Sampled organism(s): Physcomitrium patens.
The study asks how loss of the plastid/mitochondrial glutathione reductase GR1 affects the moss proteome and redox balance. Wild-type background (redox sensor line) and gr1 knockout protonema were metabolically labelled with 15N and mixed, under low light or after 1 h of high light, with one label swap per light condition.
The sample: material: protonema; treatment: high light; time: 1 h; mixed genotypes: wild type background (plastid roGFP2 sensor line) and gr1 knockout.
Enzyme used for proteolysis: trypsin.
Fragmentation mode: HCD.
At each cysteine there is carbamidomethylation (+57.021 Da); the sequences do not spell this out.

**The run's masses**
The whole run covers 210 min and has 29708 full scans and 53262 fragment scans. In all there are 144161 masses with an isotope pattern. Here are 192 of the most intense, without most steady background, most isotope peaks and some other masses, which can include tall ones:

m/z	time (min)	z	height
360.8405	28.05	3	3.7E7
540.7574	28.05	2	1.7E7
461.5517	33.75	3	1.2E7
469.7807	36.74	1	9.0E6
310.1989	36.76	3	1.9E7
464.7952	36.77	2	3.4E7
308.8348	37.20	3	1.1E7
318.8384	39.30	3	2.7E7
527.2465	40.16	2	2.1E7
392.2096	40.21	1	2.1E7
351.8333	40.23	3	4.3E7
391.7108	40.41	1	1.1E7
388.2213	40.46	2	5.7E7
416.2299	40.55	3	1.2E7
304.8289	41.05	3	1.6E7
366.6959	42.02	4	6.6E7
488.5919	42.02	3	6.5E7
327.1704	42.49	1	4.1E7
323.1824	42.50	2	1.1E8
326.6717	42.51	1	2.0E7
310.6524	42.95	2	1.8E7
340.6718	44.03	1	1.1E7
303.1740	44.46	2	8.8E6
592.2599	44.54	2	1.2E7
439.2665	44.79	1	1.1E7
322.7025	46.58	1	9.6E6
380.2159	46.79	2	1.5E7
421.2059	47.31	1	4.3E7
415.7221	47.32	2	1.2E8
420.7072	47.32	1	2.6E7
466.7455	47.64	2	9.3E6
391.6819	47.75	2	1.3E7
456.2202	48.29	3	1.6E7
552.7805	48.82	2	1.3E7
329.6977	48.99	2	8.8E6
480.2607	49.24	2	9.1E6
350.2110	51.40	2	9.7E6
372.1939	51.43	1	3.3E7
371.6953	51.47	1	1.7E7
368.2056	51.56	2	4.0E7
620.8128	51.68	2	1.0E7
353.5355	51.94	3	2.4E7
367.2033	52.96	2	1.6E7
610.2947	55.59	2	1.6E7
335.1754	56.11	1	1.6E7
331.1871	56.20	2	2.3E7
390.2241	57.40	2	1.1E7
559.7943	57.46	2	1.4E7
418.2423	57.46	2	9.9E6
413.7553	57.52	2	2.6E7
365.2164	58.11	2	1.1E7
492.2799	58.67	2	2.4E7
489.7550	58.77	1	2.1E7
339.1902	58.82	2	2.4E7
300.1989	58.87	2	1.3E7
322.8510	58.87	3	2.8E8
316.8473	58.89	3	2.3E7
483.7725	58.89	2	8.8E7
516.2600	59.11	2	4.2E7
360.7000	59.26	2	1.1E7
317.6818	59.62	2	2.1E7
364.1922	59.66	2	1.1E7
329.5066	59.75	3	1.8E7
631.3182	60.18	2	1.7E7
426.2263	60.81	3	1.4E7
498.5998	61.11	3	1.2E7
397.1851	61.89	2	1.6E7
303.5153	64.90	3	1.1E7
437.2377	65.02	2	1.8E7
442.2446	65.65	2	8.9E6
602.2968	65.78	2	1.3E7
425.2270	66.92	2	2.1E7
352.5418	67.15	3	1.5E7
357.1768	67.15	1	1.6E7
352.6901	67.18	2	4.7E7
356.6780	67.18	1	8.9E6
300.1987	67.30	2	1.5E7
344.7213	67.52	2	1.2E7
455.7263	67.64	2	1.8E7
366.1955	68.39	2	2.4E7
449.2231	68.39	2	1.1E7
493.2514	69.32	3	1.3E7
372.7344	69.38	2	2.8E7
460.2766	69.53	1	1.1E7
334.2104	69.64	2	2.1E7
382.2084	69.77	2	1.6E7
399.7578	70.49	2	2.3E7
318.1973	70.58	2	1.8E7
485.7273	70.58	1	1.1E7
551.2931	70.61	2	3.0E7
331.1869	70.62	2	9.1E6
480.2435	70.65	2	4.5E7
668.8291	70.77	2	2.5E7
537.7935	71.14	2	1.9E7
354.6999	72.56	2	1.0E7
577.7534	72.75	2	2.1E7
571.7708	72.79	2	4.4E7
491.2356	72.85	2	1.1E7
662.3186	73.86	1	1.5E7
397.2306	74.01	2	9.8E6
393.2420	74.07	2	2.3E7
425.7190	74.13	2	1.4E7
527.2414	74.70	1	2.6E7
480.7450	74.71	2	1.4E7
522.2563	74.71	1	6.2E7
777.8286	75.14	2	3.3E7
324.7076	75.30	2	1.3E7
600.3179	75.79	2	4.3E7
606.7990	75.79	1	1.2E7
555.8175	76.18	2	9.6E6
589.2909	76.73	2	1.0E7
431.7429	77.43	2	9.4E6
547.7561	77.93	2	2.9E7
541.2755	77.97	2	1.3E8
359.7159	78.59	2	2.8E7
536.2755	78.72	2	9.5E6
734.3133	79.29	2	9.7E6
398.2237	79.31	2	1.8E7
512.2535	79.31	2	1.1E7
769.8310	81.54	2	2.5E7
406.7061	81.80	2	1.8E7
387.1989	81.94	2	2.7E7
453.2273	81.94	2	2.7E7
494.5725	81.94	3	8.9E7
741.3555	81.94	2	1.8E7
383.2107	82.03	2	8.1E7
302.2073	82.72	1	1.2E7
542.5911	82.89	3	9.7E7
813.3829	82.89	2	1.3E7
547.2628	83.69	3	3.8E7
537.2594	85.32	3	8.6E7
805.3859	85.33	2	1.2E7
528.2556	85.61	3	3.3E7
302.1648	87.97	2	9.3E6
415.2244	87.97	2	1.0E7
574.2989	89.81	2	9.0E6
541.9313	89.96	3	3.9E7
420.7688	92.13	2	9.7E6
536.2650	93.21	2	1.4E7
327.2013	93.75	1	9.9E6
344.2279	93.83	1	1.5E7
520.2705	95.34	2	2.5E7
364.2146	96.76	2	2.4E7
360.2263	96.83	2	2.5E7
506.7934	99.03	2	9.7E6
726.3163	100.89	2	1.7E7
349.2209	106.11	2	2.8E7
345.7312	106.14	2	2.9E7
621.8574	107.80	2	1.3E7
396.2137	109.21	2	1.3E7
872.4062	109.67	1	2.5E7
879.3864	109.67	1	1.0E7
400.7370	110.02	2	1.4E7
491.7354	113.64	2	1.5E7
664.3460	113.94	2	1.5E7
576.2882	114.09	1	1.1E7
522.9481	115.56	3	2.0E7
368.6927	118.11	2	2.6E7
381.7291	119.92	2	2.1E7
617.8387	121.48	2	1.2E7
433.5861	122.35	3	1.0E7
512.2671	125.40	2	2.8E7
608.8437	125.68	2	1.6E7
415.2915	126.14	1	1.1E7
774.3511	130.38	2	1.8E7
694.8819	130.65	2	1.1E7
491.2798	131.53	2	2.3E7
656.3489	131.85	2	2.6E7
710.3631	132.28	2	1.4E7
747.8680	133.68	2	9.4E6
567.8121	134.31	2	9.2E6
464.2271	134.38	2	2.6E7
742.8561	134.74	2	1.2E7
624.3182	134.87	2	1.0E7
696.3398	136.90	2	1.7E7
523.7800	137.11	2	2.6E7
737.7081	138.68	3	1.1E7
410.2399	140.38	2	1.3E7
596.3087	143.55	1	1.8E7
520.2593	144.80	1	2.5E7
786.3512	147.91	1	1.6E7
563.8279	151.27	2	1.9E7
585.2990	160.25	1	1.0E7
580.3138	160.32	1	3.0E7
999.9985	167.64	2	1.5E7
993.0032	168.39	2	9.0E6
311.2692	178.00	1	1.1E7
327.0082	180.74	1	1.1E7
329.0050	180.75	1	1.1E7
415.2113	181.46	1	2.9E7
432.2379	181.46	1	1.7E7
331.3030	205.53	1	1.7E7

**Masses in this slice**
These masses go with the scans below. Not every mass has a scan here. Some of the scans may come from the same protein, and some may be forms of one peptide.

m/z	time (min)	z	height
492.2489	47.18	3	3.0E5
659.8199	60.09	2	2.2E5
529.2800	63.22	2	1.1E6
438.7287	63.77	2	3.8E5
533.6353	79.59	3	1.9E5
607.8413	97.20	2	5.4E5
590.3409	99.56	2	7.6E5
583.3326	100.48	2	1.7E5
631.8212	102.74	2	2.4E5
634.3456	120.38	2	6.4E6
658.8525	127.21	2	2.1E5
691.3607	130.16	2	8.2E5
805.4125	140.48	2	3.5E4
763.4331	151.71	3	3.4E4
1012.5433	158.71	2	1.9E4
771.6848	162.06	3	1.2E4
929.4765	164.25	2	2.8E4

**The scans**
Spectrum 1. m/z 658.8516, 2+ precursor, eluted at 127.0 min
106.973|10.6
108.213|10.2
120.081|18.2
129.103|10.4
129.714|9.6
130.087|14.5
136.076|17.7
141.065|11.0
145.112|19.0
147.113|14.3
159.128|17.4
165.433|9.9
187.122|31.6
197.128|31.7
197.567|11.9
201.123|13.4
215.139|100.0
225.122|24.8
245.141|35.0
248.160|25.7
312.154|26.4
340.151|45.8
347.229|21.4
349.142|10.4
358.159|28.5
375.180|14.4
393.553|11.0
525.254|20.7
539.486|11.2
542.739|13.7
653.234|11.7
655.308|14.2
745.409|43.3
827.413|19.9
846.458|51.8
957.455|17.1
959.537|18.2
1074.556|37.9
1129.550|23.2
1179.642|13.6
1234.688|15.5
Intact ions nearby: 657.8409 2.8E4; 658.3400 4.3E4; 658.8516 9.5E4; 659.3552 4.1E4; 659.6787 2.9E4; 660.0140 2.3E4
Explained peaks: 147.11 y1 | 248.16 y2 | 347.23 y3 | 745.41 y7 | 846.46 y8 | 959.54 y9 | 1074.56 y10 | 358.16 b3 | 129.10 y1-H2O | 130.09 y1-NH3 | 225.12 b2-H2O | 340.15 b3-H2O | 215.14 a2 | 201.12 internal-VT | 312.15 internal-PDV
Peptide call: ELDLTSPDVVTK (prob. 0.99)
From: ERBB-3 BINDING PROTEIN 1 (LOC112285021, A9TMB0)

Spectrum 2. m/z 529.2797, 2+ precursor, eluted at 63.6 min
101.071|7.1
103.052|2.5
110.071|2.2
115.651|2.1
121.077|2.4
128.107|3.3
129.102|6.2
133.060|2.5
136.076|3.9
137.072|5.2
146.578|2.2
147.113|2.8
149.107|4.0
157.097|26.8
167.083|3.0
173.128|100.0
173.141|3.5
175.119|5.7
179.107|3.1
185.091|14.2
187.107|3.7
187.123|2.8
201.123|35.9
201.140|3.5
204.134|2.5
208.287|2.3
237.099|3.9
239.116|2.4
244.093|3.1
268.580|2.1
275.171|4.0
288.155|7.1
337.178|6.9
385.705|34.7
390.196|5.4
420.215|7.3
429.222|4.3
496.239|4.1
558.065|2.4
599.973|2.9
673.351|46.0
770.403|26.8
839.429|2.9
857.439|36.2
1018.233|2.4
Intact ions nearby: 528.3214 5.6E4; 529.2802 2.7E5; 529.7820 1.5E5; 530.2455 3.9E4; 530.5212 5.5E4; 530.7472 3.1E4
Explained peaks: 147.11 y1 | 204.13 y2 | 275.17 y3 | 390.20 y4 | 673.35 y7 | 337.18 y7^2 | 770.40 y8 | 385.71 y8^2 | 857.44 y9 | 429.22 y9^2 | 201.12 b2 | 288.16 b3 | 129.10 y1-H2O | 187.11 y2-NH3 | 839.43 y9-H2O | 420.22 y9-H2O^2 | 173.13 a2 | 157.10 internal-SP-CO | 167.08 internal-SP-H2O | 185.09 internal-SP | 244.09 internal-DAG | 496.24 internal-PPSVD
Peptide call: TVSPPSVDAGK (prob. 0.99)
From: Uncharacterized protein (LOC112281501, A9TQC3)

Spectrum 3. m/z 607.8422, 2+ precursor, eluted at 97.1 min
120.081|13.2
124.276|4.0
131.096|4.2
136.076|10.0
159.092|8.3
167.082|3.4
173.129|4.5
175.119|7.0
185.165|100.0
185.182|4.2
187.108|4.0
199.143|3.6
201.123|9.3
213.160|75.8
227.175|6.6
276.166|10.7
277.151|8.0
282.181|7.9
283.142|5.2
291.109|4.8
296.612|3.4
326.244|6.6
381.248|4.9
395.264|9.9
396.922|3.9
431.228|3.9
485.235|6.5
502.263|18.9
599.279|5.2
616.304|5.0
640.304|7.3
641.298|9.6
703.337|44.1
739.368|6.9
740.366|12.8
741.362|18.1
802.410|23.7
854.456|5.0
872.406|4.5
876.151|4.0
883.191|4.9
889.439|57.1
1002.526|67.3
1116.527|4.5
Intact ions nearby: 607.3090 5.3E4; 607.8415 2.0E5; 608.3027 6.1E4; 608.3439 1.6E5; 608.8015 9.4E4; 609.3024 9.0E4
Explained peaks: 175.12 y1 | 276.17 y2 | 502.26 y4 | 616.30 y5 | 703.34 y6 | 802.41 y7 | 889.44 y8 | 1002.53 y9 | 213.16 b2 | 326.24 b3 | 485.24 y4-NH3 | 599.28 y5-NH3 | 872.41 y8-NH3 | 395.26 b4-H2O | 185.17 a2 | 173.13 internal-LS-CO | 187.11 internal-SV | 201.12 internal-LS | 227.18 internal-IL
Peptide call: VILSVSNPETR (prob. 0.99)
From: ERBB-3 BINDING PROTEIN 1 (LOC112285021, A9TMB0)

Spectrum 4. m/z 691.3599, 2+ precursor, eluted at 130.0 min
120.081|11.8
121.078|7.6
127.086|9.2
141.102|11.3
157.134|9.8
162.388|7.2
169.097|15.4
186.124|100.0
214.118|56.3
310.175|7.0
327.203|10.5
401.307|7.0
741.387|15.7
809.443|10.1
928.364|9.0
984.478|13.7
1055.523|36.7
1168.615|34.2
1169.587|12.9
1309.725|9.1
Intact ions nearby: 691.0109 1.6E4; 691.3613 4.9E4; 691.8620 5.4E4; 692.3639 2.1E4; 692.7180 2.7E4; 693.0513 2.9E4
Explained peaks: 310.18 y2 | 741.39 y7 | 984.48 y9 | 1055.52 y10 | 214.12 b2 | 327.20 b3 | 186.12 a2 | 120.08 F immonium
Peptide call: NVIANEGFGGLYK (prob. 0.90)
From: Uncharacterized protein (LOC112281501, A9TQC3)

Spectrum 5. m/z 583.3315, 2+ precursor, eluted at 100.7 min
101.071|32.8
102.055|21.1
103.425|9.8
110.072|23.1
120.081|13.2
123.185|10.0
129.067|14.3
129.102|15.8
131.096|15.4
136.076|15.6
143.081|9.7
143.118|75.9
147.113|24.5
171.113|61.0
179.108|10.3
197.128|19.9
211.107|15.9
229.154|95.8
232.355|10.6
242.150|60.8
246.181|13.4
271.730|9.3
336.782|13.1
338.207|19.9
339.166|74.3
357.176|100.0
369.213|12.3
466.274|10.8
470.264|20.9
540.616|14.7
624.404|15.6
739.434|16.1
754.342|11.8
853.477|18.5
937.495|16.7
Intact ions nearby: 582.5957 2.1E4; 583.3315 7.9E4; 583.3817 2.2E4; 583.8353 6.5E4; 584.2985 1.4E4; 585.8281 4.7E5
Explained peaks: 229.15 y2 | 624.40 y6 | 739.43 y7 | 853.48 y8 | 171.11 b2 | 242.15 b3 | 143.12 a2
Peptide call: AVAANDGKPLPL (prob. 0.99)
From: a variant or close relative of Uncharacterized protein (LOC112281501, A9TQC3)

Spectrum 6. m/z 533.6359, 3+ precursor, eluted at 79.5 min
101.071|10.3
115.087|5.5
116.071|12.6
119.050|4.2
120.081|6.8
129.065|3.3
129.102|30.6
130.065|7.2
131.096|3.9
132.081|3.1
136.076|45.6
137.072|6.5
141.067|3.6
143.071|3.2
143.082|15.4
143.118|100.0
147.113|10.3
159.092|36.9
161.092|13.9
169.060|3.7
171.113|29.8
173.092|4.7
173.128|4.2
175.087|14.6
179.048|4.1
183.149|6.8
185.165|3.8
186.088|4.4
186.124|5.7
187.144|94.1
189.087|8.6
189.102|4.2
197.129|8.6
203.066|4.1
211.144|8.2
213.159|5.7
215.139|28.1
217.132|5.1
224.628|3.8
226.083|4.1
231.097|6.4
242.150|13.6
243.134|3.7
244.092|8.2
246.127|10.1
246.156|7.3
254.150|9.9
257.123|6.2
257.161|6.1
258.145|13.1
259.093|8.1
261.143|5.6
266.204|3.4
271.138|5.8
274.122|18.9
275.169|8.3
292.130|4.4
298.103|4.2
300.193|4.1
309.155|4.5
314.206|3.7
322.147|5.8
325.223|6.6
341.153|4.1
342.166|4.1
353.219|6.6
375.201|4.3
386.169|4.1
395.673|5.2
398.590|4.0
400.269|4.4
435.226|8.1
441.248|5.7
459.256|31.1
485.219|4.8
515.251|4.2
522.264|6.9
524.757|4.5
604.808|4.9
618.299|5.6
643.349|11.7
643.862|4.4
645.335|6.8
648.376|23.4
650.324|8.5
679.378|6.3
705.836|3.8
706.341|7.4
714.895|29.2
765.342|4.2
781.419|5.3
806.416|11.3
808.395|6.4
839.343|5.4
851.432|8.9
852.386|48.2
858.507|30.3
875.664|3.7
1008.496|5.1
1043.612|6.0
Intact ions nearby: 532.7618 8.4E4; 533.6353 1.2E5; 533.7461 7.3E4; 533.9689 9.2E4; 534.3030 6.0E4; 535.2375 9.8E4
Explained peaks: 147.11 y1 | 275.17 y2 | 648.38 y5 | 858.51 y7 | 643.86 y11^2 | 679.38 y12^2 | 714.90 y13^2 | 171.11 b2 | 242.15 b3 | 129.10 y1-H2O | 257.16 y2-H2O | 258.15 y2-NH3 | 143.12 a2 | 257.12 internal-AAN | 386.17 internal-AANE | 101.07 Q immonium | 136.08 Y immonium
Peptide call: AVAANEGKPLPLYQK (prob. 0.99)
From: Uncharacterized protein (LOC112281501, A9TQC3)

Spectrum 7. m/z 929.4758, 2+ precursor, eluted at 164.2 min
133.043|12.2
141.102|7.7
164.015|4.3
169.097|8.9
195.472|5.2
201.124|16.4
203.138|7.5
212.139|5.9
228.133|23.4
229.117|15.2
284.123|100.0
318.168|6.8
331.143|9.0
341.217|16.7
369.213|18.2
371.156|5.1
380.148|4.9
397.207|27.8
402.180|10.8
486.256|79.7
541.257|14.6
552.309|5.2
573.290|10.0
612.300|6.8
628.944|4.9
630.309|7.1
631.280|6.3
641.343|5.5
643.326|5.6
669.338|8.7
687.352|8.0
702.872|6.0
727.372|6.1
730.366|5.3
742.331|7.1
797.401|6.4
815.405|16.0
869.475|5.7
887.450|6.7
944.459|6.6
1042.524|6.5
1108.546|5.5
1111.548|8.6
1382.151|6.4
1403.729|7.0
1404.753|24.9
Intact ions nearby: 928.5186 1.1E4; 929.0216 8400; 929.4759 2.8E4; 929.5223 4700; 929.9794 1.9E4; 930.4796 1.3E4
Explained peaks: 203.14 y2 | 318.17 y3 | 486.26 y5 | 573.29 y6 | 630.31 y7 | 887.45 y10 | 944.46 y11 | 402.18 b4 | 687.35 b7 | 815.41 b9 | 1042.52 b12 | 612.30 y7-H2O | 669.34 b7-H2O | 797.40 b9-H2O | 1111.55 b13-H2O | 228.13 internal-GAV | 284.12 internal-PAD | 331.14 internal-LCG | 371.16 internal-SPAD | 397.21 internal-PADL | 133.04 C(cam) immonium
Peptide call: ALCGLTAGAVGASVGSPADLA (prob. 0.99)
From: Uncharacterized protein (LOC112281501, A9TQC3)

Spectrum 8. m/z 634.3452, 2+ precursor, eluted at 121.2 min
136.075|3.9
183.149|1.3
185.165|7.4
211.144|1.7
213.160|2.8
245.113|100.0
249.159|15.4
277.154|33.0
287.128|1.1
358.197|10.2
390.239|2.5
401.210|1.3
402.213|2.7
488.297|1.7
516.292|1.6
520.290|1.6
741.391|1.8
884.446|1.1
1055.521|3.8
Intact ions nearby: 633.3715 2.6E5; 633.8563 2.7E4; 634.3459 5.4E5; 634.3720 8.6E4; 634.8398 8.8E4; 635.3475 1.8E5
Explained peaks: 741.39 y7 | 1055.52 y10 | 213.16 b2 | 185.17 a2 | 136.08 Y immonium
Peptide call: VIANEGFGGLYK (prob. 0.60); none of these (prob. 0.40)
From: Uncharacterized protein (LOC112281501, A9TQC3), if the peptide is right

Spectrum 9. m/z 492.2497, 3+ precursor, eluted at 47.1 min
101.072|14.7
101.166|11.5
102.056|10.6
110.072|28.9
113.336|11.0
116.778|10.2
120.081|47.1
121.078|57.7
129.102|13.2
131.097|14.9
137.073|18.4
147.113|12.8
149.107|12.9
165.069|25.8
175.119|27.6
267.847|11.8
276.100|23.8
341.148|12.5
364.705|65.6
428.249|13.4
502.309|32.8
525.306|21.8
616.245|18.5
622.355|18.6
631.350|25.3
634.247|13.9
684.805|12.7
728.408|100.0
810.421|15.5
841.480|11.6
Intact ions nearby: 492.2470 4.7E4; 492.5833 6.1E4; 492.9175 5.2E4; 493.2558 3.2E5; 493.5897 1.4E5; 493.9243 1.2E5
Explained peaks: 175.12 y1 | 502.31 y4 | 631.35 y5 | 728.41 y6 | 364.71 y6^2 | 841.48 y7 | 276.10 b2 | 634.25 b6 | 616.25 b6-H2O | 101.07 Q immonium | 102.06 E immonium
Peptide call: M[+15.9949]QADATLPEAQKR (prob. 0.99)
From: Uncharacterized protein (LOC112281501, A9TQC3)

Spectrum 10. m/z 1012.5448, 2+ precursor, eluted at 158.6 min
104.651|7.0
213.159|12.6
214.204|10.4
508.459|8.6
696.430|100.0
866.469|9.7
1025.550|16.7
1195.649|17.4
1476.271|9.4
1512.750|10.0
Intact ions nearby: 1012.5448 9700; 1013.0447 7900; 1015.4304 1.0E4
Explained peaks: 696.43 y6 | 1025.55 y9 | 1195.65 y11 | 213.16 b2
Peptide call: IVAGTAANMGIDVDPPLLEK (prob. 0.60); none of these (prob. 0.40)
From: Large ribosomal subunit protein uL11c (LOC112287205, A0A2K1JYT2), if the peptide is right

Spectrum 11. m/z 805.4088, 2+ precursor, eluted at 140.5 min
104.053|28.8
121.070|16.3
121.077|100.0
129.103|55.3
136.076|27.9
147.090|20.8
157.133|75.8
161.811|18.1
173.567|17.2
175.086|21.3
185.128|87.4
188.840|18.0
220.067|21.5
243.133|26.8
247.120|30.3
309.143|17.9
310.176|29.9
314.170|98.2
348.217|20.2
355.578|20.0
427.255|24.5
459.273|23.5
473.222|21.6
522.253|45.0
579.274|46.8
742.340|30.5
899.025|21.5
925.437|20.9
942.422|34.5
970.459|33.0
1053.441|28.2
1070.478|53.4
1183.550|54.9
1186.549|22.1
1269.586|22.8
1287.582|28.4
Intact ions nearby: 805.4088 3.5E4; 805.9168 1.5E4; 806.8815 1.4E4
Explained peaks: 310.18 y2 | 522.25 y4 | 579.27 y5 | 742.34 y6 | 942.42 y8 | 1070.48 y9 | 1183.55 y10 | 185.13 b2 | 314.17 b3 | 427.26 b4 | 129.10 y1-H2O | 1053.44 y9-NH3 | 157.13 a2 | 243.13 internal-LE | 136.08 Y immonium
Peptide call: ALEIIQEAYGPDYK (prob. 0.99)
From: Agmatine deiminase (LOC112290209, A9RZ89)

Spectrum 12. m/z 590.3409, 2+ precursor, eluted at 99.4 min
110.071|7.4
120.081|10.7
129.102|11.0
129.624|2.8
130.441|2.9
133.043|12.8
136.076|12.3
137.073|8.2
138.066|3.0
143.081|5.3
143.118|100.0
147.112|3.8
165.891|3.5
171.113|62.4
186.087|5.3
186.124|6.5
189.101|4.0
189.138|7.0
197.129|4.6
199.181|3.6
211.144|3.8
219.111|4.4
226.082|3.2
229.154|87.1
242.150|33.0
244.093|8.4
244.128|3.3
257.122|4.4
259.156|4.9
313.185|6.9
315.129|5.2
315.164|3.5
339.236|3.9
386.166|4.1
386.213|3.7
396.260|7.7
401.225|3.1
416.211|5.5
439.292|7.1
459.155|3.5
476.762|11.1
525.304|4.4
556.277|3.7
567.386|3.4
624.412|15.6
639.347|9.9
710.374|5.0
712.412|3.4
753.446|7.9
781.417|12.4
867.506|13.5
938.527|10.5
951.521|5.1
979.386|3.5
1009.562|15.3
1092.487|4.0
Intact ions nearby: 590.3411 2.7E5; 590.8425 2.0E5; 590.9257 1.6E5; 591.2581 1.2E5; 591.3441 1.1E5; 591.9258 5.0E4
Against scan 6, the neutral mass is about 419.22 Da lighter. The peaks in common include that scan's b2 and b3. Shifted by that mass: scan 6's y5 to 229.15 (y2 here), y7 to 439.29 (y4 here).
Explained peaks: 229.15 y2 | 439.29 y4 | 567.39 y5 | 624.41 y6 | 753.45 y7 | 867.51 y8 | 938.53 y9 | 1009.56 y10 | 171.11 b2 | 242.15 b3 | 313.19 b4 | 556.28 b6 | 951.52 b10 | 211.14 y2-H2O | 143.12 a2 | 143.08 internal-AA | 186.09 internal-AN | 186.12 internal-GK | 226.08 internal-NE-H2O | 244.09 internal-NE | 257.12 internal-AAN | 315.13 internal-ANE | 315.16 internal-EGK | 339.24 internal-KPL | 386.17 internal-AANE | 396.26 internal-GKPL
Peptide call: AVAANEGKPLPL (prob. 0.99)
From: Uncharacterized protein (LOC112281501, A9TQC3)

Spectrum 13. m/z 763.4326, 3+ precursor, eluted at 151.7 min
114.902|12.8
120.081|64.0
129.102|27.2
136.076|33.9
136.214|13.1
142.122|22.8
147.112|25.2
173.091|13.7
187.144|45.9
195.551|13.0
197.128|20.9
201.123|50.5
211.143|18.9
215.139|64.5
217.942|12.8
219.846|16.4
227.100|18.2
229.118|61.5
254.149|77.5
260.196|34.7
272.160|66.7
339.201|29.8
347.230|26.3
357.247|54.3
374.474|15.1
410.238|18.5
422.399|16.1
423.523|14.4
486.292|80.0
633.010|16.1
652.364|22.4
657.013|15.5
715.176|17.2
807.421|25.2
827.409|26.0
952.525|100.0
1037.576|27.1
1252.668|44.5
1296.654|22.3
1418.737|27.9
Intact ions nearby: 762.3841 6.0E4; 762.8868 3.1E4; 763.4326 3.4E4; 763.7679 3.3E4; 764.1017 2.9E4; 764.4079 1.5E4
Explained peaks: 147.11 y1 | 260.20 y2 | 486.29 y4 | 827.41 y7 | 1252.67 y11 | 952.53 y17^2 | 1037.58 y19^2 | 215.14 b2 | 272.16 b3 | 129.10 y1-H2O | 197.13 b2-H2O | 254.15 b3-H2O | 187.14 a2 | 211.14 internal-LP | 227.10 internal-EP | 339.20 internal-PLQ | 410.24 internal-PLQA | 652.36 internal-PLQALE
Peptide call: ITGLPLQALEPTKVPEDPEIK (prob. 0.90)
From: a variant or close relative of ERBB-3 BINDING PROTEIN 1 (LOC112285021, A9TMB0)

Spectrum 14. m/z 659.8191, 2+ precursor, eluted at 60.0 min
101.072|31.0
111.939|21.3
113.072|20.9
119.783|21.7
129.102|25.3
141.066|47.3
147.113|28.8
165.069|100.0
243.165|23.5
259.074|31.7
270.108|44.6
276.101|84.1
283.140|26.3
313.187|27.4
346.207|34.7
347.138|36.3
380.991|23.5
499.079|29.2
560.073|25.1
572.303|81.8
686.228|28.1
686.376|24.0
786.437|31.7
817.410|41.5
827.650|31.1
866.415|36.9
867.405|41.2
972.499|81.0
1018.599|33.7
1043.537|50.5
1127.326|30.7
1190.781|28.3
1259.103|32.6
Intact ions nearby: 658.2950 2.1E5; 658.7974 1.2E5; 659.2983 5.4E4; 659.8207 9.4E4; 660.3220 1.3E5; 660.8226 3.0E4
Against scan 9, this peptide measures about 156.10 Da lighter. The peaks in common include scan 9's b2. Moved by the same mass: scan 9's y4 to 346.21 (y3 here), y6 to 572.30 (y5 here).
Explained peaks: 147.11 y1 | 346.21 y3 | 572.30 y5 | 786.44 y7 | 972.50 y9 | 1043.54 y10 | 276.10 b2 | 347.14 b3 | 129.10 y1-H2O | 259.07 b2-NH3 | 283.14 b3-CH4SO | 101.07 Q immonium
Peptide call: M[+15.9949]QADATLPEAQK (prob. 0.99)
From: Uncharacterized protein (LOC112281501, A9TQC3)

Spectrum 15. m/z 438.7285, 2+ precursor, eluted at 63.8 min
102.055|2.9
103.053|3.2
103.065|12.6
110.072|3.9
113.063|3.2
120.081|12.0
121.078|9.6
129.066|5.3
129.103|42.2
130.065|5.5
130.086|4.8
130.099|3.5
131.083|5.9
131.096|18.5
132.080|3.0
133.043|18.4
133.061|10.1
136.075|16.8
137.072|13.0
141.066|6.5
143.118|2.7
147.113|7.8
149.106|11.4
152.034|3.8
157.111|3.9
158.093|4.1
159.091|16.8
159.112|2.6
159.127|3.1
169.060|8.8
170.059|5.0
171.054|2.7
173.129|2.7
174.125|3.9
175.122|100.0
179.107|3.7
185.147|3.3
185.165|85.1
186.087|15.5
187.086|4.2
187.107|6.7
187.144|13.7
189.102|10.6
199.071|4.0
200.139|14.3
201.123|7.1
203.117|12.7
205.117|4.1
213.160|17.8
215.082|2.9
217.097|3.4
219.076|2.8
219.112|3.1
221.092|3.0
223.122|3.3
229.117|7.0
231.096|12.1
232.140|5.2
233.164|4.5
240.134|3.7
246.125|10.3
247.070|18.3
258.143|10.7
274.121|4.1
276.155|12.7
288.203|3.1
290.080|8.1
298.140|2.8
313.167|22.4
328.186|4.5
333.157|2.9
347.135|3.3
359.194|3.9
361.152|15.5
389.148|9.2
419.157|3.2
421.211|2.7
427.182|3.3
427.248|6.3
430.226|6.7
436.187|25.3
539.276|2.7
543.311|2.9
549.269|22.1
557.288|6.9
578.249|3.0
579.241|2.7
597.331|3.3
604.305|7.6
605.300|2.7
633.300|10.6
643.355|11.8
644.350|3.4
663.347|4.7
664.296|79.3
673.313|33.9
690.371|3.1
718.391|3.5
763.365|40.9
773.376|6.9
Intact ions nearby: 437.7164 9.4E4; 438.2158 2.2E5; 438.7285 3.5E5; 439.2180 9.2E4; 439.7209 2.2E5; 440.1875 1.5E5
Explained peaks: 147.11 y1 | 276.16 y2 | 436.19 y3 | 549.27 y4 | 664.30 y5 | 763.37 y6 | 213.16 b2 | 328.19 b3 | 129.10 y1-H2O | 130.09 y1-NH3 | 258.14 y2-H2O | 419.16 y3-NH3 | 185.17 a2 | 389.15 internal-DLC | 102.06 E immonium | 133.04 C(cam) immonium
Peptide call: IVDLCEK (prob. 0.99)
From: ERBB-3 BINDING PROTEIN 1 (LOC112285021, A9TMB0)

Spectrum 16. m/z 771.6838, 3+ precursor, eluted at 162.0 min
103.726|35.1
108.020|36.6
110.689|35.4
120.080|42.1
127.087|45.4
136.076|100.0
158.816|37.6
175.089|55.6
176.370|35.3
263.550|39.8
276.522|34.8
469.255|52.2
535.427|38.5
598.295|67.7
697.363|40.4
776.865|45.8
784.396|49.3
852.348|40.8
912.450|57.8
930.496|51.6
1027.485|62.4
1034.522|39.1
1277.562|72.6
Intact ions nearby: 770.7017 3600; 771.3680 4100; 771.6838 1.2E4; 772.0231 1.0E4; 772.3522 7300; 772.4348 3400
Explained peaks: 469.26 y3 | 598.30 y4 | 697.36 y5 | 784.40 y6 | 912.45 y7 | 1027.49 y8 | 1277.56 y10 | 852.35 b8 | 120.08 F immonium | 136.08 Y immonium
Peptide call: AM[+15.9949]ALNMGM[+15.9949]LASYDQSVEFFR (prob. 0.30); AM[+15.9949]ALNM[+15.9949]GMLASYDQSVEFFR (prob. 0.30); AMALNM[+15.9949]GM[+15.9949]LASYDQSVEFFR (prob. 0.30)
Positional isomers that this scan does not fully resolve.
From: Uncharacterized protein (LOC112281501, A9TQC3)

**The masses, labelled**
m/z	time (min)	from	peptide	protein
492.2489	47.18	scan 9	M[+15.9949]QADATLPEAQKR	Uncharacterized protein (A9TQC3)
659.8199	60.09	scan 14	M[+15.9949]QADATLPEAQK	Uncharacterized protein (A9TQC3)
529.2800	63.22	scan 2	TVSPPSVDAGK	Uncharacterized protein (A9TQC3)
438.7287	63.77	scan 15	IVDLCEK	ERBB-3 BINDING PROTEIN 1 (A9TMB0)
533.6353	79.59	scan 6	AVAANEGKPLPLYQK	Uncharacterized protein (A9TQC3)
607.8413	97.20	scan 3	VILSVSNPETR	ERBB-3 BINDING PROTEIN 1 (A9TMB0)
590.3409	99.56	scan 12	AVAANEGKPLPL	Uncharacterized protein (A9TQC3)
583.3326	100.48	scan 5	AVAANDGKPLPL	a variant or close relative of Uncharacterized protein (A9TQC3)
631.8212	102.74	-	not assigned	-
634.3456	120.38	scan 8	VIANEGFGGLYK (uncertain)	Uncharacterized protein (A9TQC3), if the peptide is right
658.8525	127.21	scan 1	ELDLTSPDVVTK	ERBB-3 BINDING PROTEIN 1 (A9TMB0)
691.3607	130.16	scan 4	NVIANEGFGGLYK	Uncharacterized protein (A9TQC3)
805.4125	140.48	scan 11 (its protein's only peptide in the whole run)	ALEIIQEAYGPDYK	Agmatine deiminase (A9RZ89) (rests on one peptide)
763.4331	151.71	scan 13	ITGLPLQALEPTKVPEDPEIK	a variant or close relative of ERBB-3 BINDING PROTEIN 1 (A9TMB0)
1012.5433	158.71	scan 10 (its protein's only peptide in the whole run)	IVAGTAANMGIDVDPPLLEK (uncertain)	Large ribosomal subunit protein uL11c (A0A2K1JYT2), if the peptide is right (rests on one peptide)
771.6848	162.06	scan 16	AM[+15.9949]ALNMGM[+15.9949]LASYDQSVEFFR (site uncertain)	Uncharacterized protein (A9TQC3)
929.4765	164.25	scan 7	ALCGLTAGAVGASVGSPADLA	Uncharacterized protein (A9TQC3)

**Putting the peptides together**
- Scans 1, 3, 13 and 15: 4 peptides of ERBB-3 BINDING PROTEIN 1 (LOC112285021, A9TMB0) or of its close relatives.
- Scans 2, 4, 5, 6, 7, 9, 12, 14 and 16: 9 peptides of Uncharacterized protein (LOC112281501, A9TQC3) or of its close relatives. Scan 8 may belong here too.